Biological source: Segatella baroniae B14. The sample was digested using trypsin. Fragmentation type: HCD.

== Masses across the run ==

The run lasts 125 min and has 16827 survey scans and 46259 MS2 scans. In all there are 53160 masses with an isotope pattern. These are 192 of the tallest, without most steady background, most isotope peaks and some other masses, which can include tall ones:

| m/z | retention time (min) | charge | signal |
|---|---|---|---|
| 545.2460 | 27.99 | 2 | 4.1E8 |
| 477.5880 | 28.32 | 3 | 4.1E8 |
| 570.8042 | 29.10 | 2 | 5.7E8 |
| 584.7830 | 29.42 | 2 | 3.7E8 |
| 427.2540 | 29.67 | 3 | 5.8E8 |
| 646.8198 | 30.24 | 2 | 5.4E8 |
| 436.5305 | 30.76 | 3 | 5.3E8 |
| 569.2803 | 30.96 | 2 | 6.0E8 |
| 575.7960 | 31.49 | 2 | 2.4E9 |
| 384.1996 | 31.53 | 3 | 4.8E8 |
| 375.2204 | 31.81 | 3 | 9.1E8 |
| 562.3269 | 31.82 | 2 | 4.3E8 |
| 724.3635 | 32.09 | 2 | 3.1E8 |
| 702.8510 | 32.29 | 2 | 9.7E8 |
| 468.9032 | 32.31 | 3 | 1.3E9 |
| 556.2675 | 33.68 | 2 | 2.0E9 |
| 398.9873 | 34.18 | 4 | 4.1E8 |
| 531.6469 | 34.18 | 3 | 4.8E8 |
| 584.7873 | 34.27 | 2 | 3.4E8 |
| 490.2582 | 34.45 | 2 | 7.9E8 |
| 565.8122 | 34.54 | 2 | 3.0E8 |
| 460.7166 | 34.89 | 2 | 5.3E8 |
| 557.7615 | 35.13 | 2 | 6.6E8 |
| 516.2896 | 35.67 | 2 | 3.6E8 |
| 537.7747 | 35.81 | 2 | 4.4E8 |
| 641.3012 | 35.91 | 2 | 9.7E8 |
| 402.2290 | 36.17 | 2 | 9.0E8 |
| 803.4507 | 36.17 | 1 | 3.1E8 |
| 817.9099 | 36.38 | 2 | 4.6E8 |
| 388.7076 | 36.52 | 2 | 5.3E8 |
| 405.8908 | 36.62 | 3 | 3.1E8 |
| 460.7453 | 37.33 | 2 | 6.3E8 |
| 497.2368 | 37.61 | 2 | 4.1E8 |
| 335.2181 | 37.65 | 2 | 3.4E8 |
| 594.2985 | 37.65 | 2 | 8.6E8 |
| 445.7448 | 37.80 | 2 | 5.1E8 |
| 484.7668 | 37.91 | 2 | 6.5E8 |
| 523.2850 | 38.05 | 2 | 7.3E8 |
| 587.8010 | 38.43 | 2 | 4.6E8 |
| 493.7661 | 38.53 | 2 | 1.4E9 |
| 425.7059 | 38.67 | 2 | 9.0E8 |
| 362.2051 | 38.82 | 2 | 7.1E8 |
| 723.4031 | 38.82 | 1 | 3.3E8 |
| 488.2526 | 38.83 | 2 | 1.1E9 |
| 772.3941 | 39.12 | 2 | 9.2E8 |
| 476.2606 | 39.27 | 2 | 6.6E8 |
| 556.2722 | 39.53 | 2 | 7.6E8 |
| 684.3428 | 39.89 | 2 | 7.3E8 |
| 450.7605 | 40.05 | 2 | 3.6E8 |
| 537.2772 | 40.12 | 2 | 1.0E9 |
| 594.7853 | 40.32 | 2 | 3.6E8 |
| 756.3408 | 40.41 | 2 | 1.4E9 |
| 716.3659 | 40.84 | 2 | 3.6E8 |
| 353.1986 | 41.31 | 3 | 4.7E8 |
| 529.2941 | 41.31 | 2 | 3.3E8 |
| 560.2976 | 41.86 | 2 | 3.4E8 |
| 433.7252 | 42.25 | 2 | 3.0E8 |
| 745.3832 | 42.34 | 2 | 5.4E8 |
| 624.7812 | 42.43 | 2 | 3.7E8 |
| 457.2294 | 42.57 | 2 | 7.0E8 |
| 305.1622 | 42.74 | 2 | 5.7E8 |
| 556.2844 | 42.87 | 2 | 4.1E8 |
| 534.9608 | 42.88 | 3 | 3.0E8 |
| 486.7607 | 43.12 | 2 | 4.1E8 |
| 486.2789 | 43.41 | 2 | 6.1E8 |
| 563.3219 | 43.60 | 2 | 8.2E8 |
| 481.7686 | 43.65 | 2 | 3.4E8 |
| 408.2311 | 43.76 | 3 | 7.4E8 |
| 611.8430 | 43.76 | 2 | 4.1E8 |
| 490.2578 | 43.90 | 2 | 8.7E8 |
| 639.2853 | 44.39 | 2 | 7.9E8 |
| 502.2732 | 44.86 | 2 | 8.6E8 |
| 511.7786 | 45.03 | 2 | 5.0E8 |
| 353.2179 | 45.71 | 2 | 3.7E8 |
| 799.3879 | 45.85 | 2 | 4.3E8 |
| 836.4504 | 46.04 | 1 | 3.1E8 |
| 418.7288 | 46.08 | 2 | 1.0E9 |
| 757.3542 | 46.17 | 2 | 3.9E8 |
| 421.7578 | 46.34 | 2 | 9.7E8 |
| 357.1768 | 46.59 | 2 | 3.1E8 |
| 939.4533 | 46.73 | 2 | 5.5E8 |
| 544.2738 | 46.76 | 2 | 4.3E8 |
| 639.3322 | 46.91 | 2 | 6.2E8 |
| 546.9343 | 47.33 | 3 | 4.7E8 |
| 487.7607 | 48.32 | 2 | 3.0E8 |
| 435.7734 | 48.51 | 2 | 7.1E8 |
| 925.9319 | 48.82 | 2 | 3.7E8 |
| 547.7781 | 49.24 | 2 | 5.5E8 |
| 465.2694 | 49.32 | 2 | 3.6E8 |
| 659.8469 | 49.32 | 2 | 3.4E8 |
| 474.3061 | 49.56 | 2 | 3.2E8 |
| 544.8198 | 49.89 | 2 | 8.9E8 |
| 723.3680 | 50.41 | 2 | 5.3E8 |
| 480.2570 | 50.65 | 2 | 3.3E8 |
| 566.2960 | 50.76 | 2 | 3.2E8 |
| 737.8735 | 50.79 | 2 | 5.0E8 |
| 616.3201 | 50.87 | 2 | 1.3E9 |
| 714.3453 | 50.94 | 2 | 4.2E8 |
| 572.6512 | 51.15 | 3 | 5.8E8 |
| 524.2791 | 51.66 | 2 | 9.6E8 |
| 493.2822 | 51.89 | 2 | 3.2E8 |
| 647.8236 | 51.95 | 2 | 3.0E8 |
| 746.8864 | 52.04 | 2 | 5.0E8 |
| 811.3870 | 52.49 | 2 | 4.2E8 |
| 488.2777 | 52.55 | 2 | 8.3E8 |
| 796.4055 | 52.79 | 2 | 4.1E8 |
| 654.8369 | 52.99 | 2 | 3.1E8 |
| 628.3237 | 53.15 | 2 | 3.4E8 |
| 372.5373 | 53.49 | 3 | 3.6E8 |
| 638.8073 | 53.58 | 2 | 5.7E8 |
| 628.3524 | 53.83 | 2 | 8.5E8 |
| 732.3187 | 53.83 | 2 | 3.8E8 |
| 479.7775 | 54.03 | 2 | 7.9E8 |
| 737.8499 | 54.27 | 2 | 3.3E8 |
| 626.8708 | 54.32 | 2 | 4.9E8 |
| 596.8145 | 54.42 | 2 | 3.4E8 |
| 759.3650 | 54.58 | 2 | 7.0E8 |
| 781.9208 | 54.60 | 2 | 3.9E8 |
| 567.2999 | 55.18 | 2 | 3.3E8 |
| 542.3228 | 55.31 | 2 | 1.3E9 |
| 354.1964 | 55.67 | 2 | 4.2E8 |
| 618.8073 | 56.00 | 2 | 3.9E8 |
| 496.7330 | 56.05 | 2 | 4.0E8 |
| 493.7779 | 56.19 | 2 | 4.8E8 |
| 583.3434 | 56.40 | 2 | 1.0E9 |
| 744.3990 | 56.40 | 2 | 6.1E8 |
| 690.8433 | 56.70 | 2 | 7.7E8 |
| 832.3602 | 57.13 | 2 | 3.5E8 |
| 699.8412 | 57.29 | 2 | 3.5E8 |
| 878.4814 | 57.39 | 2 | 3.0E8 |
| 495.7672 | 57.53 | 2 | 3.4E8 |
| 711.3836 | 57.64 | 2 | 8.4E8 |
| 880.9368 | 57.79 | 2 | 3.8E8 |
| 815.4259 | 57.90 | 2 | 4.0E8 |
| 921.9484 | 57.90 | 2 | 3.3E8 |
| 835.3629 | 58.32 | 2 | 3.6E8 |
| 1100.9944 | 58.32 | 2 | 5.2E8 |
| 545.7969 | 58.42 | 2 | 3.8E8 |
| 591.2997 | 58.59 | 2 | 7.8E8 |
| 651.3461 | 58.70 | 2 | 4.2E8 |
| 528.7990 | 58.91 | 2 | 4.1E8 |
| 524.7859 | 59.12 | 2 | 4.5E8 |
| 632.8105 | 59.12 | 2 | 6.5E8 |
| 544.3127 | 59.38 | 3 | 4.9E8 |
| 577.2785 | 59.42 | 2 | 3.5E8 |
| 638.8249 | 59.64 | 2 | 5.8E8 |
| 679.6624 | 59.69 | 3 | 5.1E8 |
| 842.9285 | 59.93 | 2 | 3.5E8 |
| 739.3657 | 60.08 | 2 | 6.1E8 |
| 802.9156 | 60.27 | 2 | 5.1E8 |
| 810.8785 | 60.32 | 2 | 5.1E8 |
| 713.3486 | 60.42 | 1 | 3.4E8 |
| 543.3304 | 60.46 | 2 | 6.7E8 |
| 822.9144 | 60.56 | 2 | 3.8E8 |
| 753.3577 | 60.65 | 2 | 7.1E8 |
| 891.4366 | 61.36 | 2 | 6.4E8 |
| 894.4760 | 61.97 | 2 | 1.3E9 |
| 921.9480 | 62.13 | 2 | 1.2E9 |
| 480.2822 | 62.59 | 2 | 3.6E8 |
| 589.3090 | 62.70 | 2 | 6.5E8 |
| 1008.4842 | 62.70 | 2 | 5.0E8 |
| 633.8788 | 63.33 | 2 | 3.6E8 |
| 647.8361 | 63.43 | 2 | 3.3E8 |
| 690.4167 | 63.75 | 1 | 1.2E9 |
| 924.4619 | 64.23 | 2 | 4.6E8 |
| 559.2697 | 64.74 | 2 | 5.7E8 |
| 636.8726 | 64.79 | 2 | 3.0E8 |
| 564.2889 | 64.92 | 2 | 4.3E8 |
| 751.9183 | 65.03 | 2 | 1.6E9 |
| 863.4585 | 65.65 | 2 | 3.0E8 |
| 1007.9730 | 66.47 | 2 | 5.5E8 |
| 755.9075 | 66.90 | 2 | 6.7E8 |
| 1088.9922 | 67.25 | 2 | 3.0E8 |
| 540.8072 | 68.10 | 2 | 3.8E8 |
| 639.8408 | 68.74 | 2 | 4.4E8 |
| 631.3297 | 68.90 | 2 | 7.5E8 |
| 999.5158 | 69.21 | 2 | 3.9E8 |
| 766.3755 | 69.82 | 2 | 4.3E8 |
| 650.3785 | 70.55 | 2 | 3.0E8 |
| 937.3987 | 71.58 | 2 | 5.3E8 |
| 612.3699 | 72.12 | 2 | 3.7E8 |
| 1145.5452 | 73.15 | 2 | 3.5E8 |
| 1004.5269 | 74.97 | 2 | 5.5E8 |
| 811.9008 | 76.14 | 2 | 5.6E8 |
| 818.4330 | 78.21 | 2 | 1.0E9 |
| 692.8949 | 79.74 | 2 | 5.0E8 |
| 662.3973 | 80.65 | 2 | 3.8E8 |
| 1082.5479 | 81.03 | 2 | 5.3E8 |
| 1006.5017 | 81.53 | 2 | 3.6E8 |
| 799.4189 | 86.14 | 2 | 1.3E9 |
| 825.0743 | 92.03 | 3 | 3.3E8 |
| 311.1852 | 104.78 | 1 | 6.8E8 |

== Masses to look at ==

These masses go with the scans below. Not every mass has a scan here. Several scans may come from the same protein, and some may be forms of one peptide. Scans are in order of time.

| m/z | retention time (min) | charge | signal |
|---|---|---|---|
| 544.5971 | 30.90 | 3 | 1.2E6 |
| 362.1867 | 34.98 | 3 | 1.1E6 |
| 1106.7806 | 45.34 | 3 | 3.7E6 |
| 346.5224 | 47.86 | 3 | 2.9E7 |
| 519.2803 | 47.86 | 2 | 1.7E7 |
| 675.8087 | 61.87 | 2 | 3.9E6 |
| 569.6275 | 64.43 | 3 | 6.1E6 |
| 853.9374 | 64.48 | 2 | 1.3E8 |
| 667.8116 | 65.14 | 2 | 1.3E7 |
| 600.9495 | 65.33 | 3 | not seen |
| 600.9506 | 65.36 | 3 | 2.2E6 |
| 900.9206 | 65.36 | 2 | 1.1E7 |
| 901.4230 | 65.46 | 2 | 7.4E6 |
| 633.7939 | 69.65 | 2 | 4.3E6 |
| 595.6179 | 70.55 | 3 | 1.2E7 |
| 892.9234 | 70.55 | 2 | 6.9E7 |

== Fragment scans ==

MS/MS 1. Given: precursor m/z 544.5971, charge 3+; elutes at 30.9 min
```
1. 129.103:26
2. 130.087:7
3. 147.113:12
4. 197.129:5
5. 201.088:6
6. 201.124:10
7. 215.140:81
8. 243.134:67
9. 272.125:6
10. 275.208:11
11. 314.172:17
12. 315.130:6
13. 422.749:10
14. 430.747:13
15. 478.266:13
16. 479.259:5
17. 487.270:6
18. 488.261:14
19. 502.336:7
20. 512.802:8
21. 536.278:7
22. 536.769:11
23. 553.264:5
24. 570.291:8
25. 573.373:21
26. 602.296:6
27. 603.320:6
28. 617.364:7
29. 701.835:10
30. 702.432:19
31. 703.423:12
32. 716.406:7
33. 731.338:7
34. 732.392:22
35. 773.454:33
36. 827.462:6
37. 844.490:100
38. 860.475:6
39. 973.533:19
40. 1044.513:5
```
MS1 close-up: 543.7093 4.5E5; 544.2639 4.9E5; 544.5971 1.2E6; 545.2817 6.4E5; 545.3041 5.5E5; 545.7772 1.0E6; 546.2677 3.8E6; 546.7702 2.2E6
Candidates, best first:
#1 VETQEGQKEYYTR at M+1, probability 0.80
#2 something unlisted, probability 0.20
Explained peaks: {"201.124": "a2", "602.296": "y4", "701.835": "y11^2+", "731.338": "y5", "1044.513": "y8"}

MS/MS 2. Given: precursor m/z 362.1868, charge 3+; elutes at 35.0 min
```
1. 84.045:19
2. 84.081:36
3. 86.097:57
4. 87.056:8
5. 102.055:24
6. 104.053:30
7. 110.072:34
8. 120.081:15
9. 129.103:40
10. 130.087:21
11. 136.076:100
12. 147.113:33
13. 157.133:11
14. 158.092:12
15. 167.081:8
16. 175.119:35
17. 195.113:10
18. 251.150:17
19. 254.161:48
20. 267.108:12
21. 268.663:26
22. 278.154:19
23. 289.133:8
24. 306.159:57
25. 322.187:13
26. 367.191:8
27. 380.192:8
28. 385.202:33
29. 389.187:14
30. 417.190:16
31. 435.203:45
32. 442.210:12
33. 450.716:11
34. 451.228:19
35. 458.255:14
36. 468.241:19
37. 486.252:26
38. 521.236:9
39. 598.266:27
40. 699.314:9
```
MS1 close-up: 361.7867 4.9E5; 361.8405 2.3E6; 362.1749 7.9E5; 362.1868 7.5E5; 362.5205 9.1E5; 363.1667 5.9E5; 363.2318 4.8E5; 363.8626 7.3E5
Candidates, best first:
#1 ALHEINEMK, probability 0.99
Explained peaks: {"84.045": "imm(E-H2O)", "84.081": "imm(K-NH3)", "86.097": "imm(L/I)", "87.056": "imm(N)", "102.055": "imm(E)", "104.053": "imm(M)", "110.072": "imm(H)", "129.103": "y1-H2O", "130.087": "y1-NH3", "147.113": "y1", "157.133": "a2", "278.154": "y2", "322.187": "b3", "380.192": "internal LHE", "389.187": "y3-H2O", "450.716": "y7^2+", "451.228": "b4", "521.236": "y4"}
Likely also present: RPMTYEMR/3 at m/z 361.84, with y1 175.119, b2 254.161, y2 306.159, b3 385.202, y3 435.203, b4 486.252, y4 598.266, y5 699.314

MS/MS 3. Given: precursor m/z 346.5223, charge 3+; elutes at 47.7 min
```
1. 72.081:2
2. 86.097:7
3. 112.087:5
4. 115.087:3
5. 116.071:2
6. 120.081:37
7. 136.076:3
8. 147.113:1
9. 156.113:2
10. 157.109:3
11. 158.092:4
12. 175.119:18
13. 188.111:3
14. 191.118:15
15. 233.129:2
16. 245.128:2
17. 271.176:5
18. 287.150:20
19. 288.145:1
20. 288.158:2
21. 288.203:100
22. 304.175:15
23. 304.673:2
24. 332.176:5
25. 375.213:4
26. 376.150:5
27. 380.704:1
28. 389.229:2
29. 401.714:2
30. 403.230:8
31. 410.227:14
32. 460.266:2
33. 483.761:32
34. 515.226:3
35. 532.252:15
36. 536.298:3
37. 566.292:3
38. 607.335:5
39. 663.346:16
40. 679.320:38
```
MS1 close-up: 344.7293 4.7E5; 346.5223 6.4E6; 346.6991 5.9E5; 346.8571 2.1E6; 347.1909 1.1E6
Candidates, best first:
#1 AFRPYDLR, probability 0.99
Explained peaks: {"86.097": "imm(L/I)", "112.087": "imm(R-NH3)", "120.081": "imm(F)", "136.076": "imm(Y)", "157.109": "y1-H2O", "158.092": "y1-NH3", "175.119": "y1", "188.111": "b3^2+", "191.118": "a2", "271.176": "y2-NH3", "288.203": "y2", "304.175": "internal FR", "332.176": "y5^2+", "375.213": "b3", "376.150": "internal PYD", "401.714": "y6-NH3^2+", "403.230": "y3", "410.227": "y6^2+", "483.761": "y7^2+", "532.252": "internal RPYD", "566.292": "y4", "663.346": "y5"}

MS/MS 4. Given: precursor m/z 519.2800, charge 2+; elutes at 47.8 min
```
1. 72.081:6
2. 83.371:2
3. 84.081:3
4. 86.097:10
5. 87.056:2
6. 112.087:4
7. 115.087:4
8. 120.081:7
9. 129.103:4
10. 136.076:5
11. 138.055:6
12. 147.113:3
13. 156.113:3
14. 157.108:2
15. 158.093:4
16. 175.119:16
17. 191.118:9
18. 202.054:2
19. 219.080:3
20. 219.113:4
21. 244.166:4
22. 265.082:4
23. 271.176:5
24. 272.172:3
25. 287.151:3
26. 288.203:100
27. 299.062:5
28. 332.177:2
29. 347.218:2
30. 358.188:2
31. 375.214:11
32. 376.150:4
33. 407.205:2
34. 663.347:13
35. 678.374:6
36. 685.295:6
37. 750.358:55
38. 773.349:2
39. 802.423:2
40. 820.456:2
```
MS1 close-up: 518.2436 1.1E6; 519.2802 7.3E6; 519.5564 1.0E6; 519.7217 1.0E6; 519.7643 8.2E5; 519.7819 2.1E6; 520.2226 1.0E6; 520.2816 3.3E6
The same neutral mass as scan 3, at another charge and at about the same time. Shared peaks include scan 3's b3, y1, y2, y5 and y5^2+.
Candidates, best first:
#1 AFRPYDLR, probability 0.95
Explained peaks: {"86.097": "imm(L/I)", "112.087": "imm(R-NH3)", "120.081": "imm(F)", "136.076": "imm(Y)", "157.108": "y1-H2O", "158.093": "y1-NH3", "175.119": "y1", "191.118": "a2", "219.113": "b2", "271.176": "y2-NH3", "288.203": "y2", "332.177": "y5^2+", "347.218": "a3", "358.188": "b3-NH3", "375.214": "b3", "376.150": "internal PYD", "663.347": "y5", "750.358": "b6", "802.423": "y6-NH3"}

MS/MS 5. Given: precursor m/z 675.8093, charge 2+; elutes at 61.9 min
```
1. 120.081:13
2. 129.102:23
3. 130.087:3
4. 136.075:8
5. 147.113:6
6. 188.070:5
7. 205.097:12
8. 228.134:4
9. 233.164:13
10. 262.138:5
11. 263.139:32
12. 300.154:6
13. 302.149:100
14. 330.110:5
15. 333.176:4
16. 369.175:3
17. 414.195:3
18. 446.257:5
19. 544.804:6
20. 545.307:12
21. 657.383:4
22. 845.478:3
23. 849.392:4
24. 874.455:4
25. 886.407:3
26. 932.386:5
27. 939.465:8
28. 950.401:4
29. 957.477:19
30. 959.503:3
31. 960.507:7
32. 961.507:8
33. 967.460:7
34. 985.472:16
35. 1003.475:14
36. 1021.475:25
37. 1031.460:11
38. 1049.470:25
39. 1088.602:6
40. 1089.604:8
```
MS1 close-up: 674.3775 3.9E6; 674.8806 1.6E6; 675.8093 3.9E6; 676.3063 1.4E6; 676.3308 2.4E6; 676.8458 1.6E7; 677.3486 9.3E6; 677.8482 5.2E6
Candidates, best first:
#1 EAM(ox)EGRPYVPW, probability 0.85
#2 something unlisted, probability 0.15
Explained peaks: {"136.075": "imm(Y)", "205.097": "y1", "263.139": "internal YV", "302.149": "y2", "330.110": "b3-H2O", "874.455": "y7", "886.407": "b8-CH4SO", "932.386": "b8-H2O", "950.401": "b8", "985.472": "b9-CH4SO", "1021.475": "a9", "1031.460": "b9-H2O", "1049.470": "b9"}

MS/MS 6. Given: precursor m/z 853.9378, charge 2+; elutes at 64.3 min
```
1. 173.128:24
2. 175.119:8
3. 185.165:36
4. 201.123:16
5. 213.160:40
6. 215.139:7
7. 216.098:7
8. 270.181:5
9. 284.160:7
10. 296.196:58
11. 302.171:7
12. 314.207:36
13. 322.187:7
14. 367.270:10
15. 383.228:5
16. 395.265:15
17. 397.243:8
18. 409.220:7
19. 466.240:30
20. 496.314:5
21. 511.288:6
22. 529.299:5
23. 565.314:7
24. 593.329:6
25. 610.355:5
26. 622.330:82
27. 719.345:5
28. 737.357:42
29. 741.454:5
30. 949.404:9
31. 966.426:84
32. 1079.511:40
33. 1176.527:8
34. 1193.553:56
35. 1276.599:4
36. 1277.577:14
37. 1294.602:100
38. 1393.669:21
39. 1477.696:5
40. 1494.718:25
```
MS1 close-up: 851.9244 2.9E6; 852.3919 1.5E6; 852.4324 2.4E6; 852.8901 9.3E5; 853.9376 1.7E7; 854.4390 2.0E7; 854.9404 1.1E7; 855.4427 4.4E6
Candidates, best first:
#1 VLTVTNLNDDGVGSFR, probability 0.99
Explained peaks: {"173.128": "internal TV-CO", "175.119": "y1", "185.165": "a2", "201.123": "internal TV", "213.160": "b2", "215.139": "internal LT", "216.098": "internal TN", "284.160": "internal TVT-H2O", "296.196": "b3-H2O", "302.171": "internal TVT", "314.207": "b3", "322.187": "y2", "395.265": "b4-H2O", "409.220": "y3", "466.240": "y4", "496.314": "b5-H2O", "565.314": "y5", "610.355": "b6-H2O", "622.330": "y6", "719.345": "y7-H2O", "737.357": "y7", "741.454": "b7", "949.404": "y9-NH3", "966.426": "y9", "1079.511": "y10", "1176.527": "y11-NH3", "1193.553": "y11", "1276.599": "y12-H2O", "1277.577": "y12-NH3", "1294.602": "y12", "1393.669": "y13", "1477.696": "y14-NH3", "1494.718": "y14"}

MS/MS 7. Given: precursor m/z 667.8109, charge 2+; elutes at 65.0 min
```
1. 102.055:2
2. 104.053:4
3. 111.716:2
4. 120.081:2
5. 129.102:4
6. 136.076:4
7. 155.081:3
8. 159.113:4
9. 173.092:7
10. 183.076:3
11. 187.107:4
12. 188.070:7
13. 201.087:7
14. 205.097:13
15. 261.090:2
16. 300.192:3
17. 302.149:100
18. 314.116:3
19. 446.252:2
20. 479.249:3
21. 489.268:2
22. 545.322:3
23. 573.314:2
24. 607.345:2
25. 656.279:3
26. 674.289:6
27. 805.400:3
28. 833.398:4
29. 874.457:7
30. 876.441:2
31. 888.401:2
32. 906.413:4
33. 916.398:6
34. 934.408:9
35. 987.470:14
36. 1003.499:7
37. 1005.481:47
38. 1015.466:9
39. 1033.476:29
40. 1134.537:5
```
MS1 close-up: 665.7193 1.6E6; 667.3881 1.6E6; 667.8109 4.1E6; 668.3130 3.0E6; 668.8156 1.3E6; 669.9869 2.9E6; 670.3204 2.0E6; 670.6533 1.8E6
Compared with scan 5, the neutral mass is about 16.00 Da lighter. The peaks in common include that scan's y1, y2 and y7. Shifted by that mass: scan 5's b8 to 934.408, b9 to 1033.476.
Candidates, best first:
#1 EAMEGRPYVPW, probability 0.99
Explained peaks: {"102.055": "a1", "104.053": "imm(M)", "136.076": "imm(Y)", "173.092": "a2", "183.076": "b2-H2O", "201.087": "b2", "205.097": "y1", "261.090": "internal ME", "302.149": "y2", "314.116": "b3-H2O", "656.279": "b6-H2O", "674.289": "b6", "874.457": "y7", "906.413": "a8", "916.398": "b8-H2O", "934.408": "b8", "1003.499": "y8", "1005.481": "a9", "1015.466": "b9-H2O", "1033.476": "b9", "1134.537": "y9"}

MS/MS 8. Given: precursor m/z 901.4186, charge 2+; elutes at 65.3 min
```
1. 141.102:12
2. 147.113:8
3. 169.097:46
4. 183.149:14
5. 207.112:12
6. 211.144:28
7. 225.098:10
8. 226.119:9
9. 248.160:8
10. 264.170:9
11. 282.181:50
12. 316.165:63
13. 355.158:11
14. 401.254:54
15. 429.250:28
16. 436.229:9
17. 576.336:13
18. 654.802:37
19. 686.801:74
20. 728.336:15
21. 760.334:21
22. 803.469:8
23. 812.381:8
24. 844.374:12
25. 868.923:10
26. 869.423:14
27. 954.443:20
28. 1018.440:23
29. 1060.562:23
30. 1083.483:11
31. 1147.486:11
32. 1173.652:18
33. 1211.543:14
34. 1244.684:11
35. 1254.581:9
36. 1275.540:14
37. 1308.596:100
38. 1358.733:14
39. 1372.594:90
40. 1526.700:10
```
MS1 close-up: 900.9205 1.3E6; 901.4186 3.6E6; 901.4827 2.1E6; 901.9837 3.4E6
Candidates, best first:
#1 IPAFPGAEGGGM(ox)YTFGGR at M+1, probability 0.90
Explained peaks: {"141.102": "internal PA-CO", "169.097": "internal PA", "183.149": "a2", "211.144": "b2", "226.119": "internal PGA", "264.170": "b3-H2O", "282.181": "b3", "316.165": "internal PAF", "401.254": "a4", "429.250": "b4", "436.229": "y4", "654.802": "y14-CH4SO^2+", "686.801": "y14^2+", "728.336": "y15-CH4SO^2+", "760.334": "y15^2+", "812.381": "y17-CH4SO^2+", "844.374": "y17^2+", "868.923": "p-CH4SO^2+", "869.423": "p-CH4SO^2+ M+1", "954.443": "y10-CH4SO", "1018.440": "y10", "1083.483": "b12-H2O", "1147.486": "y11", "1211.543": "y13-CH4SO", "1275.540": "y13", "1308.596": "y14-CH4SO", "1372.594": "y14", "1526.700": "y16-CH4SO"}

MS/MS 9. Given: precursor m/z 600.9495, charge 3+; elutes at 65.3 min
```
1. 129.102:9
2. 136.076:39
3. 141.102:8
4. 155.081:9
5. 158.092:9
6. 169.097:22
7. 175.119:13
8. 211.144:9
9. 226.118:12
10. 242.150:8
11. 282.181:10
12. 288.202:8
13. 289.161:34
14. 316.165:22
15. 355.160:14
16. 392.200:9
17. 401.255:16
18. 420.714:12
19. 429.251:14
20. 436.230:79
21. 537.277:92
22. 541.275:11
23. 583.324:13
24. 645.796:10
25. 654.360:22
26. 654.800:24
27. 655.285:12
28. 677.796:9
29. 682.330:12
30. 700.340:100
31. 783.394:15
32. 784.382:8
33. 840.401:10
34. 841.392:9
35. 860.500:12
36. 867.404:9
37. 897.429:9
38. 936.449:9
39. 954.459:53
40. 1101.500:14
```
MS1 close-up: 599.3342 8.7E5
Candidates, best first:
#1 IPAFPGAEGGGM(ox)YTFGGR, probability 0.99
Explained peaks: {"136.076": "imm(Y)", "141.102": "internal PA-CO", "155.081": "internal PG", "158.092": "y1-NH3", "169.097": "internal PA", "175.119": "y1", "211.144": "b2", "226.118": "internal PGA", "282.181": "b3", "289.161": "y3", "316.165": "internal PAF", "355.160": "internal PGAE", "401.255": "a4", "429.251": "b4", "436.230": "y4", "537.277": "y5", "541.275": "internal PAFPGA", "583.324": "b6", "654.360": "b7", "677.796": "y14-H2O^2+", "682.330": "y6-H2O", "700.340": "y6", "783.394": "b8", "840.401": "y8-CH4SO", "936.449": "b11-H2O", "954.459": "b11", "1101.500": "b12"}

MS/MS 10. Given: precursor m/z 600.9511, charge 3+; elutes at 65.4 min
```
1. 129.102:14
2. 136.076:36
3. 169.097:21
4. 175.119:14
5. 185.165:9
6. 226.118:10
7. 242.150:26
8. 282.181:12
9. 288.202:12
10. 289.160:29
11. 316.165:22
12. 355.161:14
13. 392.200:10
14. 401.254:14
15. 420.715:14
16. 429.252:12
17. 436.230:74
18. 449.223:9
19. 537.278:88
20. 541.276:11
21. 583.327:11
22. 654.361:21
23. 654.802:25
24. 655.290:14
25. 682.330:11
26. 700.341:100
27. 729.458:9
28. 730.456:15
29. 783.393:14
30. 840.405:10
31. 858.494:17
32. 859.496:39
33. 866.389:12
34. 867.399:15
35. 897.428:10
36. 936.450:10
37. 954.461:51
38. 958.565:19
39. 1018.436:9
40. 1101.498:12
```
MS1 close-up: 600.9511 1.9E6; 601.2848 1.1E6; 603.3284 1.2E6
The same precursor as scan 9 and at about the same time. The peaks in common include that scan's b8, b11, b12, y1, y3, y4, y5 and y6.
Candidates, best first:
#1 IPAFPGAEGGGM(ox)YTFGGR, probability 0.99
Explained peaks: {"136.076": "imm(Y)", "169.097": "internal PA", "175.119": "y1", "226.118": "internal PGA", "282.181": "b3", "289.160": "y3", "316.165": "internal PAF", "355.161": "internal PGAE", "401.254": "a4", "429.252": "b4", "436.230": "y4", "537.278": "y5", "541.276": "internal PAFPGA", "583.327": "b6", "654.361": "b7", "682.330": "y6-H2O", "700.341": "y6", "783.393": "b8", "840.405": "y8-CH4SO", "936.450": "b11-H2O", "954.461": "b11", "1018.436": "y10", "1101.498": "b12"}

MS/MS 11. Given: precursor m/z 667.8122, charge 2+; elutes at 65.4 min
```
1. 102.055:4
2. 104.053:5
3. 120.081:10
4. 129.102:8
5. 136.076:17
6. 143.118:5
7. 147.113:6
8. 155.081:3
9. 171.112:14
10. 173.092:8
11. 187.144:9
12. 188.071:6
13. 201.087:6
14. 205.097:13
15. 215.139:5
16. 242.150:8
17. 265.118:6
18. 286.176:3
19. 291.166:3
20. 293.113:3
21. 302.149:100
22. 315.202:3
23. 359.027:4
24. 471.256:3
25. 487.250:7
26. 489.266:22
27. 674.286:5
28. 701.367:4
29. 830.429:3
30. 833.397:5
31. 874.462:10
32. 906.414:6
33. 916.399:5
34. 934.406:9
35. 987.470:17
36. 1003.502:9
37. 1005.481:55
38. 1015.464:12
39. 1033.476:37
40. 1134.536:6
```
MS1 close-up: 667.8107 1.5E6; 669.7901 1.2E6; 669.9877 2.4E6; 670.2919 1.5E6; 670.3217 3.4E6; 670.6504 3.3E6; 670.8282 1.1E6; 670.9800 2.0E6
The same precursor as scan 7 and at about the same time. Recurring here: scan 7's b6, b8, b9, y1, y2, y7, y8 and y9.
Candidates, best first:
#1 EAMEGRPYVPW, probability 0.99
Explained peaks: {"102.055": "a1", "104.053": "imm(M)", "136.076": "imm(Y)", "173.092": "a2", "201.087": "b2", "205.097": "y1", "302.149": "y2", "674.286": "b6", "874.462": "y7", "906.414": "a8", "916.399": "b8-H2O", "934.406": "b8", "1003.502": "y8", "1005.481": "a9", "1015.464": "b9-H2O", "1033.476": "b9", "1134.536": "y9"}

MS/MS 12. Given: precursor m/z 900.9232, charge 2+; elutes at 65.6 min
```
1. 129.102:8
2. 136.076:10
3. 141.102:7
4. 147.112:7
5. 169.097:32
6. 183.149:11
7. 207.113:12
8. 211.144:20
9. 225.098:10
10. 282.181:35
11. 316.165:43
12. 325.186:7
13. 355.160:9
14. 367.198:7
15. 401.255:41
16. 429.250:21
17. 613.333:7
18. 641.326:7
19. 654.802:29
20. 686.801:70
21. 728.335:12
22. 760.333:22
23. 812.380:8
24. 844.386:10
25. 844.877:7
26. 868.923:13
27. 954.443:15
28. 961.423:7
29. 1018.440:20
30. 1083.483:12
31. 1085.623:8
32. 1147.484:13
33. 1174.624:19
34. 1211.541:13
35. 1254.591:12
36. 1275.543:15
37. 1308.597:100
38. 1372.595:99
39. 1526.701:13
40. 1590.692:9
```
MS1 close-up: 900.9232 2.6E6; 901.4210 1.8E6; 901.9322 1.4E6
The same neutral mass as scan 10, in a different charge state and at about the same time. The peaks in common include that scan's b3, b4 and y10.
Candidates, best first:
#1 IPAFPGAEGGGM(ox)YTFGGR, probability 0.90
Explained peaks: {"136.076": "imm(Y)", "141.102": "internal PA-CO", "169.097": "internal PA", "183.149": "a2", "211.144": "b2", "282.181": "b3", "316.165": "internal PAF", "355.160": "internal PGAE", "401.255": "a4", "429.250": "b4", "654.802": "y14-CH4SO^2+", "686.801": "y14^2+", "728.335": "y15-CH4SO^2+", "760.333": "y15^2+", "812.380": "y17-CH4SO^2+", "844.386": "y17^2+", "868.923": "p-CH4SO^2+", "954.443": "y10-CH4SO", "961.423": "y9", "1018.440": "y10", "1083.483": "b12-H2O", "1147.484": "y11", "1211.541": "y13-CH4SO", "1275.543": "y13", "1308.597": "y14-CH4SO", "1372.595": "y14", "1526.701": "y16-CH4SO", "1590.692": "y16"}

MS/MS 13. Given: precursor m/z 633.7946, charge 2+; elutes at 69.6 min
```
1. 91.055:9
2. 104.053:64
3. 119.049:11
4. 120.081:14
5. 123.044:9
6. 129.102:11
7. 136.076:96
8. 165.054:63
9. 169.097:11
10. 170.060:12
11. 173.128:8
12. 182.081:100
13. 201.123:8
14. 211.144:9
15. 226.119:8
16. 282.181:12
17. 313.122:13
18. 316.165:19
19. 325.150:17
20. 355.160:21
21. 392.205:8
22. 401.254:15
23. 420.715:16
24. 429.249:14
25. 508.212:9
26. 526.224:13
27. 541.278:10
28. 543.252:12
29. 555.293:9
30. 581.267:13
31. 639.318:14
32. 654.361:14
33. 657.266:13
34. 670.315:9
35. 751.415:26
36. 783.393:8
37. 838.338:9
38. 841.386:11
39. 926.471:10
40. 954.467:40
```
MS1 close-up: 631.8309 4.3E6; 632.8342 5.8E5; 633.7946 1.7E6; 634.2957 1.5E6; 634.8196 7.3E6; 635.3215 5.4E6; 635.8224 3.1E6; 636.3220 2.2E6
Compared with scan 9, this peptide measures about 534.25 Da lighter. Shared peaks include scan 9's b2, b3, b4, b7 and b11.
Candidates, best first:
#1 IPAFPGAEGGGMY, probability 0.99
Explained peaks: {"104.053": "imm(M)", "120.081": "imm(F)", "136.076": "imm(Y)", "169.097": "internal PA", "182.081": "y1", "211.144": "b2", "226.119": "internal PGA", "282.181": "b3", "313.122": "y2", "316.165": "internal PAF", "355.160": "internal PGAE", "401.254": "a4", "429.249": "b4", "541.278": "internal PAFPGA", "654.361": "b7", "838.338": "y9", "926.471": "a11", "954.467": "b11"}

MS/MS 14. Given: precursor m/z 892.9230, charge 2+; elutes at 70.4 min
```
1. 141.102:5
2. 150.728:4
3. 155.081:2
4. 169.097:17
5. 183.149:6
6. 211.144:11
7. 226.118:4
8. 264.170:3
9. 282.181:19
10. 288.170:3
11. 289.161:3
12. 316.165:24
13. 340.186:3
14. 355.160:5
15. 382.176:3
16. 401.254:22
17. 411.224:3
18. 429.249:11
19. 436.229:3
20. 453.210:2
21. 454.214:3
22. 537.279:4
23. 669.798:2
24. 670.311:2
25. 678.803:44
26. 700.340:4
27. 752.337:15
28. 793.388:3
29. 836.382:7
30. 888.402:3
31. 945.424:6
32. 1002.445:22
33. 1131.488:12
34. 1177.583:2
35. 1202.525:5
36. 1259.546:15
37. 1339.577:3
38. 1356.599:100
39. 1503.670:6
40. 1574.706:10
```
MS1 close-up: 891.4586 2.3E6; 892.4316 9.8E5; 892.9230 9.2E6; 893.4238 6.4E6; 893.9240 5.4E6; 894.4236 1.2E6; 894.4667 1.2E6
Against scan 9, the neutral mass is about 16.00 Da lighter. Recurring here: scan 9's b2, b3, b4, y3, y4, y5 and y6.
Candidates, best first:
#1 IPAFPGAEGGGMYTFGGR, probability 0.99
Explained peaks: {"141.102": "internal PA-CO", "155.081": "internal PG", "169.097": "internal PA", "183.149": "a2", "211.144": "b2", "226.118": "internal PGA", "264.170": "b3-H2O", "282.181": "b3", "289.161": "y3", "316.165": "internal PAF", "355.160": "internal PGAE", "401.254": "a4", "429.249": "b4", "436.229": "y4", "537.279": "y5", "669.798": "y14-H2O^2+", "678.803": "y14^2+", "700.340": "y6", "752.337": "y15^2+", "836.382": "y17^2+", "888.402": "y8", "945.424": "y9", "1002.445": "y10", "1131.488": "y11", "1202.525": "y12", "1259.546": "y13", "1339.577": "y14-NH3", "1356.599": "y14", "1503.670": "y15", "1574.706": "y16"}

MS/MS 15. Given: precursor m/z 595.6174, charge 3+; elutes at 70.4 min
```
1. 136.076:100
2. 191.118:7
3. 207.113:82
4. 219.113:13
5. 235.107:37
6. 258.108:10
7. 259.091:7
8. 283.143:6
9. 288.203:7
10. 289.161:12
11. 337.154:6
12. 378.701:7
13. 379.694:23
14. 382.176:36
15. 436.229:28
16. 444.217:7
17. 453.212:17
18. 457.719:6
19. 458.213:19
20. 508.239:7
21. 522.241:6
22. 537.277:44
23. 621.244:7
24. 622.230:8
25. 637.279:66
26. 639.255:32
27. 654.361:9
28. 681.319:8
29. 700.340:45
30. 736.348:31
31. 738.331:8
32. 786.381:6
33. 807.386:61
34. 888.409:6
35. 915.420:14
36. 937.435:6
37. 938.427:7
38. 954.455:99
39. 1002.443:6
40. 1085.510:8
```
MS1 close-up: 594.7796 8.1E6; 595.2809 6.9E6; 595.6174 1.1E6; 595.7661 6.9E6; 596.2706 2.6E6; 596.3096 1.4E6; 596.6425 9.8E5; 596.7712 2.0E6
The same neutral mass as scan 14, in a different charge state and at about the same time. Shared peaks include scan 14's y3, y4, y5, y6, y8 and y10.
Candidates, best first:
#1 IPAFPGAEGGGMYTFGGR, probability 0.90
Explained peaks: {"136.076": "imm(Y)", "258.108": "internal GAE", "289.161": "y3", "436.229": "y4", "537.277": "y5", "654.361": "b7", "700.340": "y6", "888.409": "y8", "1002.443": "y10", "1085.510": "b12"}

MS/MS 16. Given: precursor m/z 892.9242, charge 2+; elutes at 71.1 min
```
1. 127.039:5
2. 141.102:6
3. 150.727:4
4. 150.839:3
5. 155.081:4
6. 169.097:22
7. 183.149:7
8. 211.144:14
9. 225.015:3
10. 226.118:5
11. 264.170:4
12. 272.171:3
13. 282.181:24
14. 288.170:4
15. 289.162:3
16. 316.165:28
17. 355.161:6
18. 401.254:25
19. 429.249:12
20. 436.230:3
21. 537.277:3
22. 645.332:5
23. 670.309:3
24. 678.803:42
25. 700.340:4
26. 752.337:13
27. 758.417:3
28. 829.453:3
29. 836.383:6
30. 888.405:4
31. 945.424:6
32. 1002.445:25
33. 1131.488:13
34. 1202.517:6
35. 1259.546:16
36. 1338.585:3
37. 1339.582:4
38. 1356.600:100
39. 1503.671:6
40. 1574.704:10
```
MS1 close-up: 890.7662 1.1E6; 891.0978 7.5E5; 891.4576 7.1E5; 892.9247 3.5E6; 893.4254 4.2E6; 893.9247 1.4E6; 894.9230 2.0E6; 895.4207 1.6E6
The same precursor as scan 14. The peaks in common include that scan's y12, y13, y14, y14^2+, y15, y15^2+, y16 and y17^2+.
Candidates, best first:
#1 IPAFPGAEGGGMYTFGGR, probability 0.99
Explained peaks: {"141.102": "internal PA-CO", "155.081": "internal PG", "169.097": "internal PA", "183.149": "a2", "211.144": "b2", "226.118": "internal PGA", "264.170": "b3-H2O", "282.181": "b3", "289.162": "y3", "316.165": "internal PAF", "355.161": "internal PGAE", "401.254": "a4", "429.249": "b4", "436.230": "y4", "537.277": "y5", "678.803": "y14^2+", "700.340": "y6", "752.337": "y15^2+", "836.383": "y17^2+", "888.405": "y8", "945.424": "y9", "1002.445": "y10", "1131.488": "y11", "1202.517": "y12", "1259.546": "y13", "1338.585": "y14-H2O", "1339.582": "y14-NH3", "1356.600": "y14", "1503.671": "y15", "1574.704": "y16"}

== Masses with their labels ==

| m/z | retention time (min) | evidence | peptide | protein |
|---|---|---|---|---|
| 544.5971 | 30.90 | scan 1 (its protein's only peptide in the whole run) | VETQEGQKEYYTR at M+1 (uncertain) | Uncharacterized protein (D8DWM1), if the peptide is right (rests on one peptide) |
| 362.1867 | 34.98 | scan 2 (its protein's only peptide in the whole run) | ALHEINEMK | Uncharacterized protein (D8DWM1) (rests on one peptide) |
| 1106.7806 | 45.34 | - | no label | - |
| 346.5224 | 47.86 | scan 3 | AFRPYDLR | Uncharacterized protein (D8DW09) |
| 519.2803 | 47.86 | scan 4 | AFRPYDLR | Uncharacterized protein (D8DW09) |
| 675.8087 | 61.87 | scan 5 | EAM(ox)EGRPYVPW | Uncharacterized protein (D8DW09) |
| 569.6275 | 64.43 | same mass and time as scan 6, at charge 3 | VLTVTNLNDDGVGSFR | Uncharacterized protein (D8DW09) |
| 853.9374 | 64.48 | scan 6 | VLTVTNLNDDGVGSFR | Uncharacterized protein (D8DW09) |
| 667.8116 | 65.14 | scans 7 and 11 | EAMEGRPYVPW | Uncharacterized protein (D8DW09) |
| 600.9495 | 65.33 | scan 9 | IPAFPGAEGGGM(ox)YTFGGR | Uncharacterized protein (D8DW09) |
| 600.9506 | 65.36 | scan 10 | IPAFPGAEGGGM(ox)YTFGGR | Uncharacterized protein (D8DW09) |
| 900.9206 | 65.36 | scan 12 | IPAFPGAEGGGM(ox)YTFGGR | Uncharacterized protein (D8DW09) |
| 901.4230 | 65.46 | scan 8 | IPAFPGAEGGGM(ox)YTFGGR at M+1 | Uncharacterized protein (D8DW09) |
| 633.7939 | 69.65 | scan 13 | IPAFPGAEGGGMY | Uncharacterized protein (D8DW09) |
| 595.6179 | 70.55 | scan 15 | IPAFPGAEGGGMYTFGGR | Uncharacterized protein (D8DW09) |
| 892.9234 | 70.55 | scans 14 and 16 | IPAFPGAEGGGMYTFGGR | Uncharacterized protein (D8DW09) |

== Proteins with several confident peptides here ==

- Scans 3, 4, 5, 6, 7, 8, 9, 10, 11, 12, 13, 14, 15 and 16: 5 peptides of Uncharacterized protein (PBR_1730, D8DW09, Segatella baroniae). These scans cover residues 59-77, 81-98 and 102-117 of its 579 residues.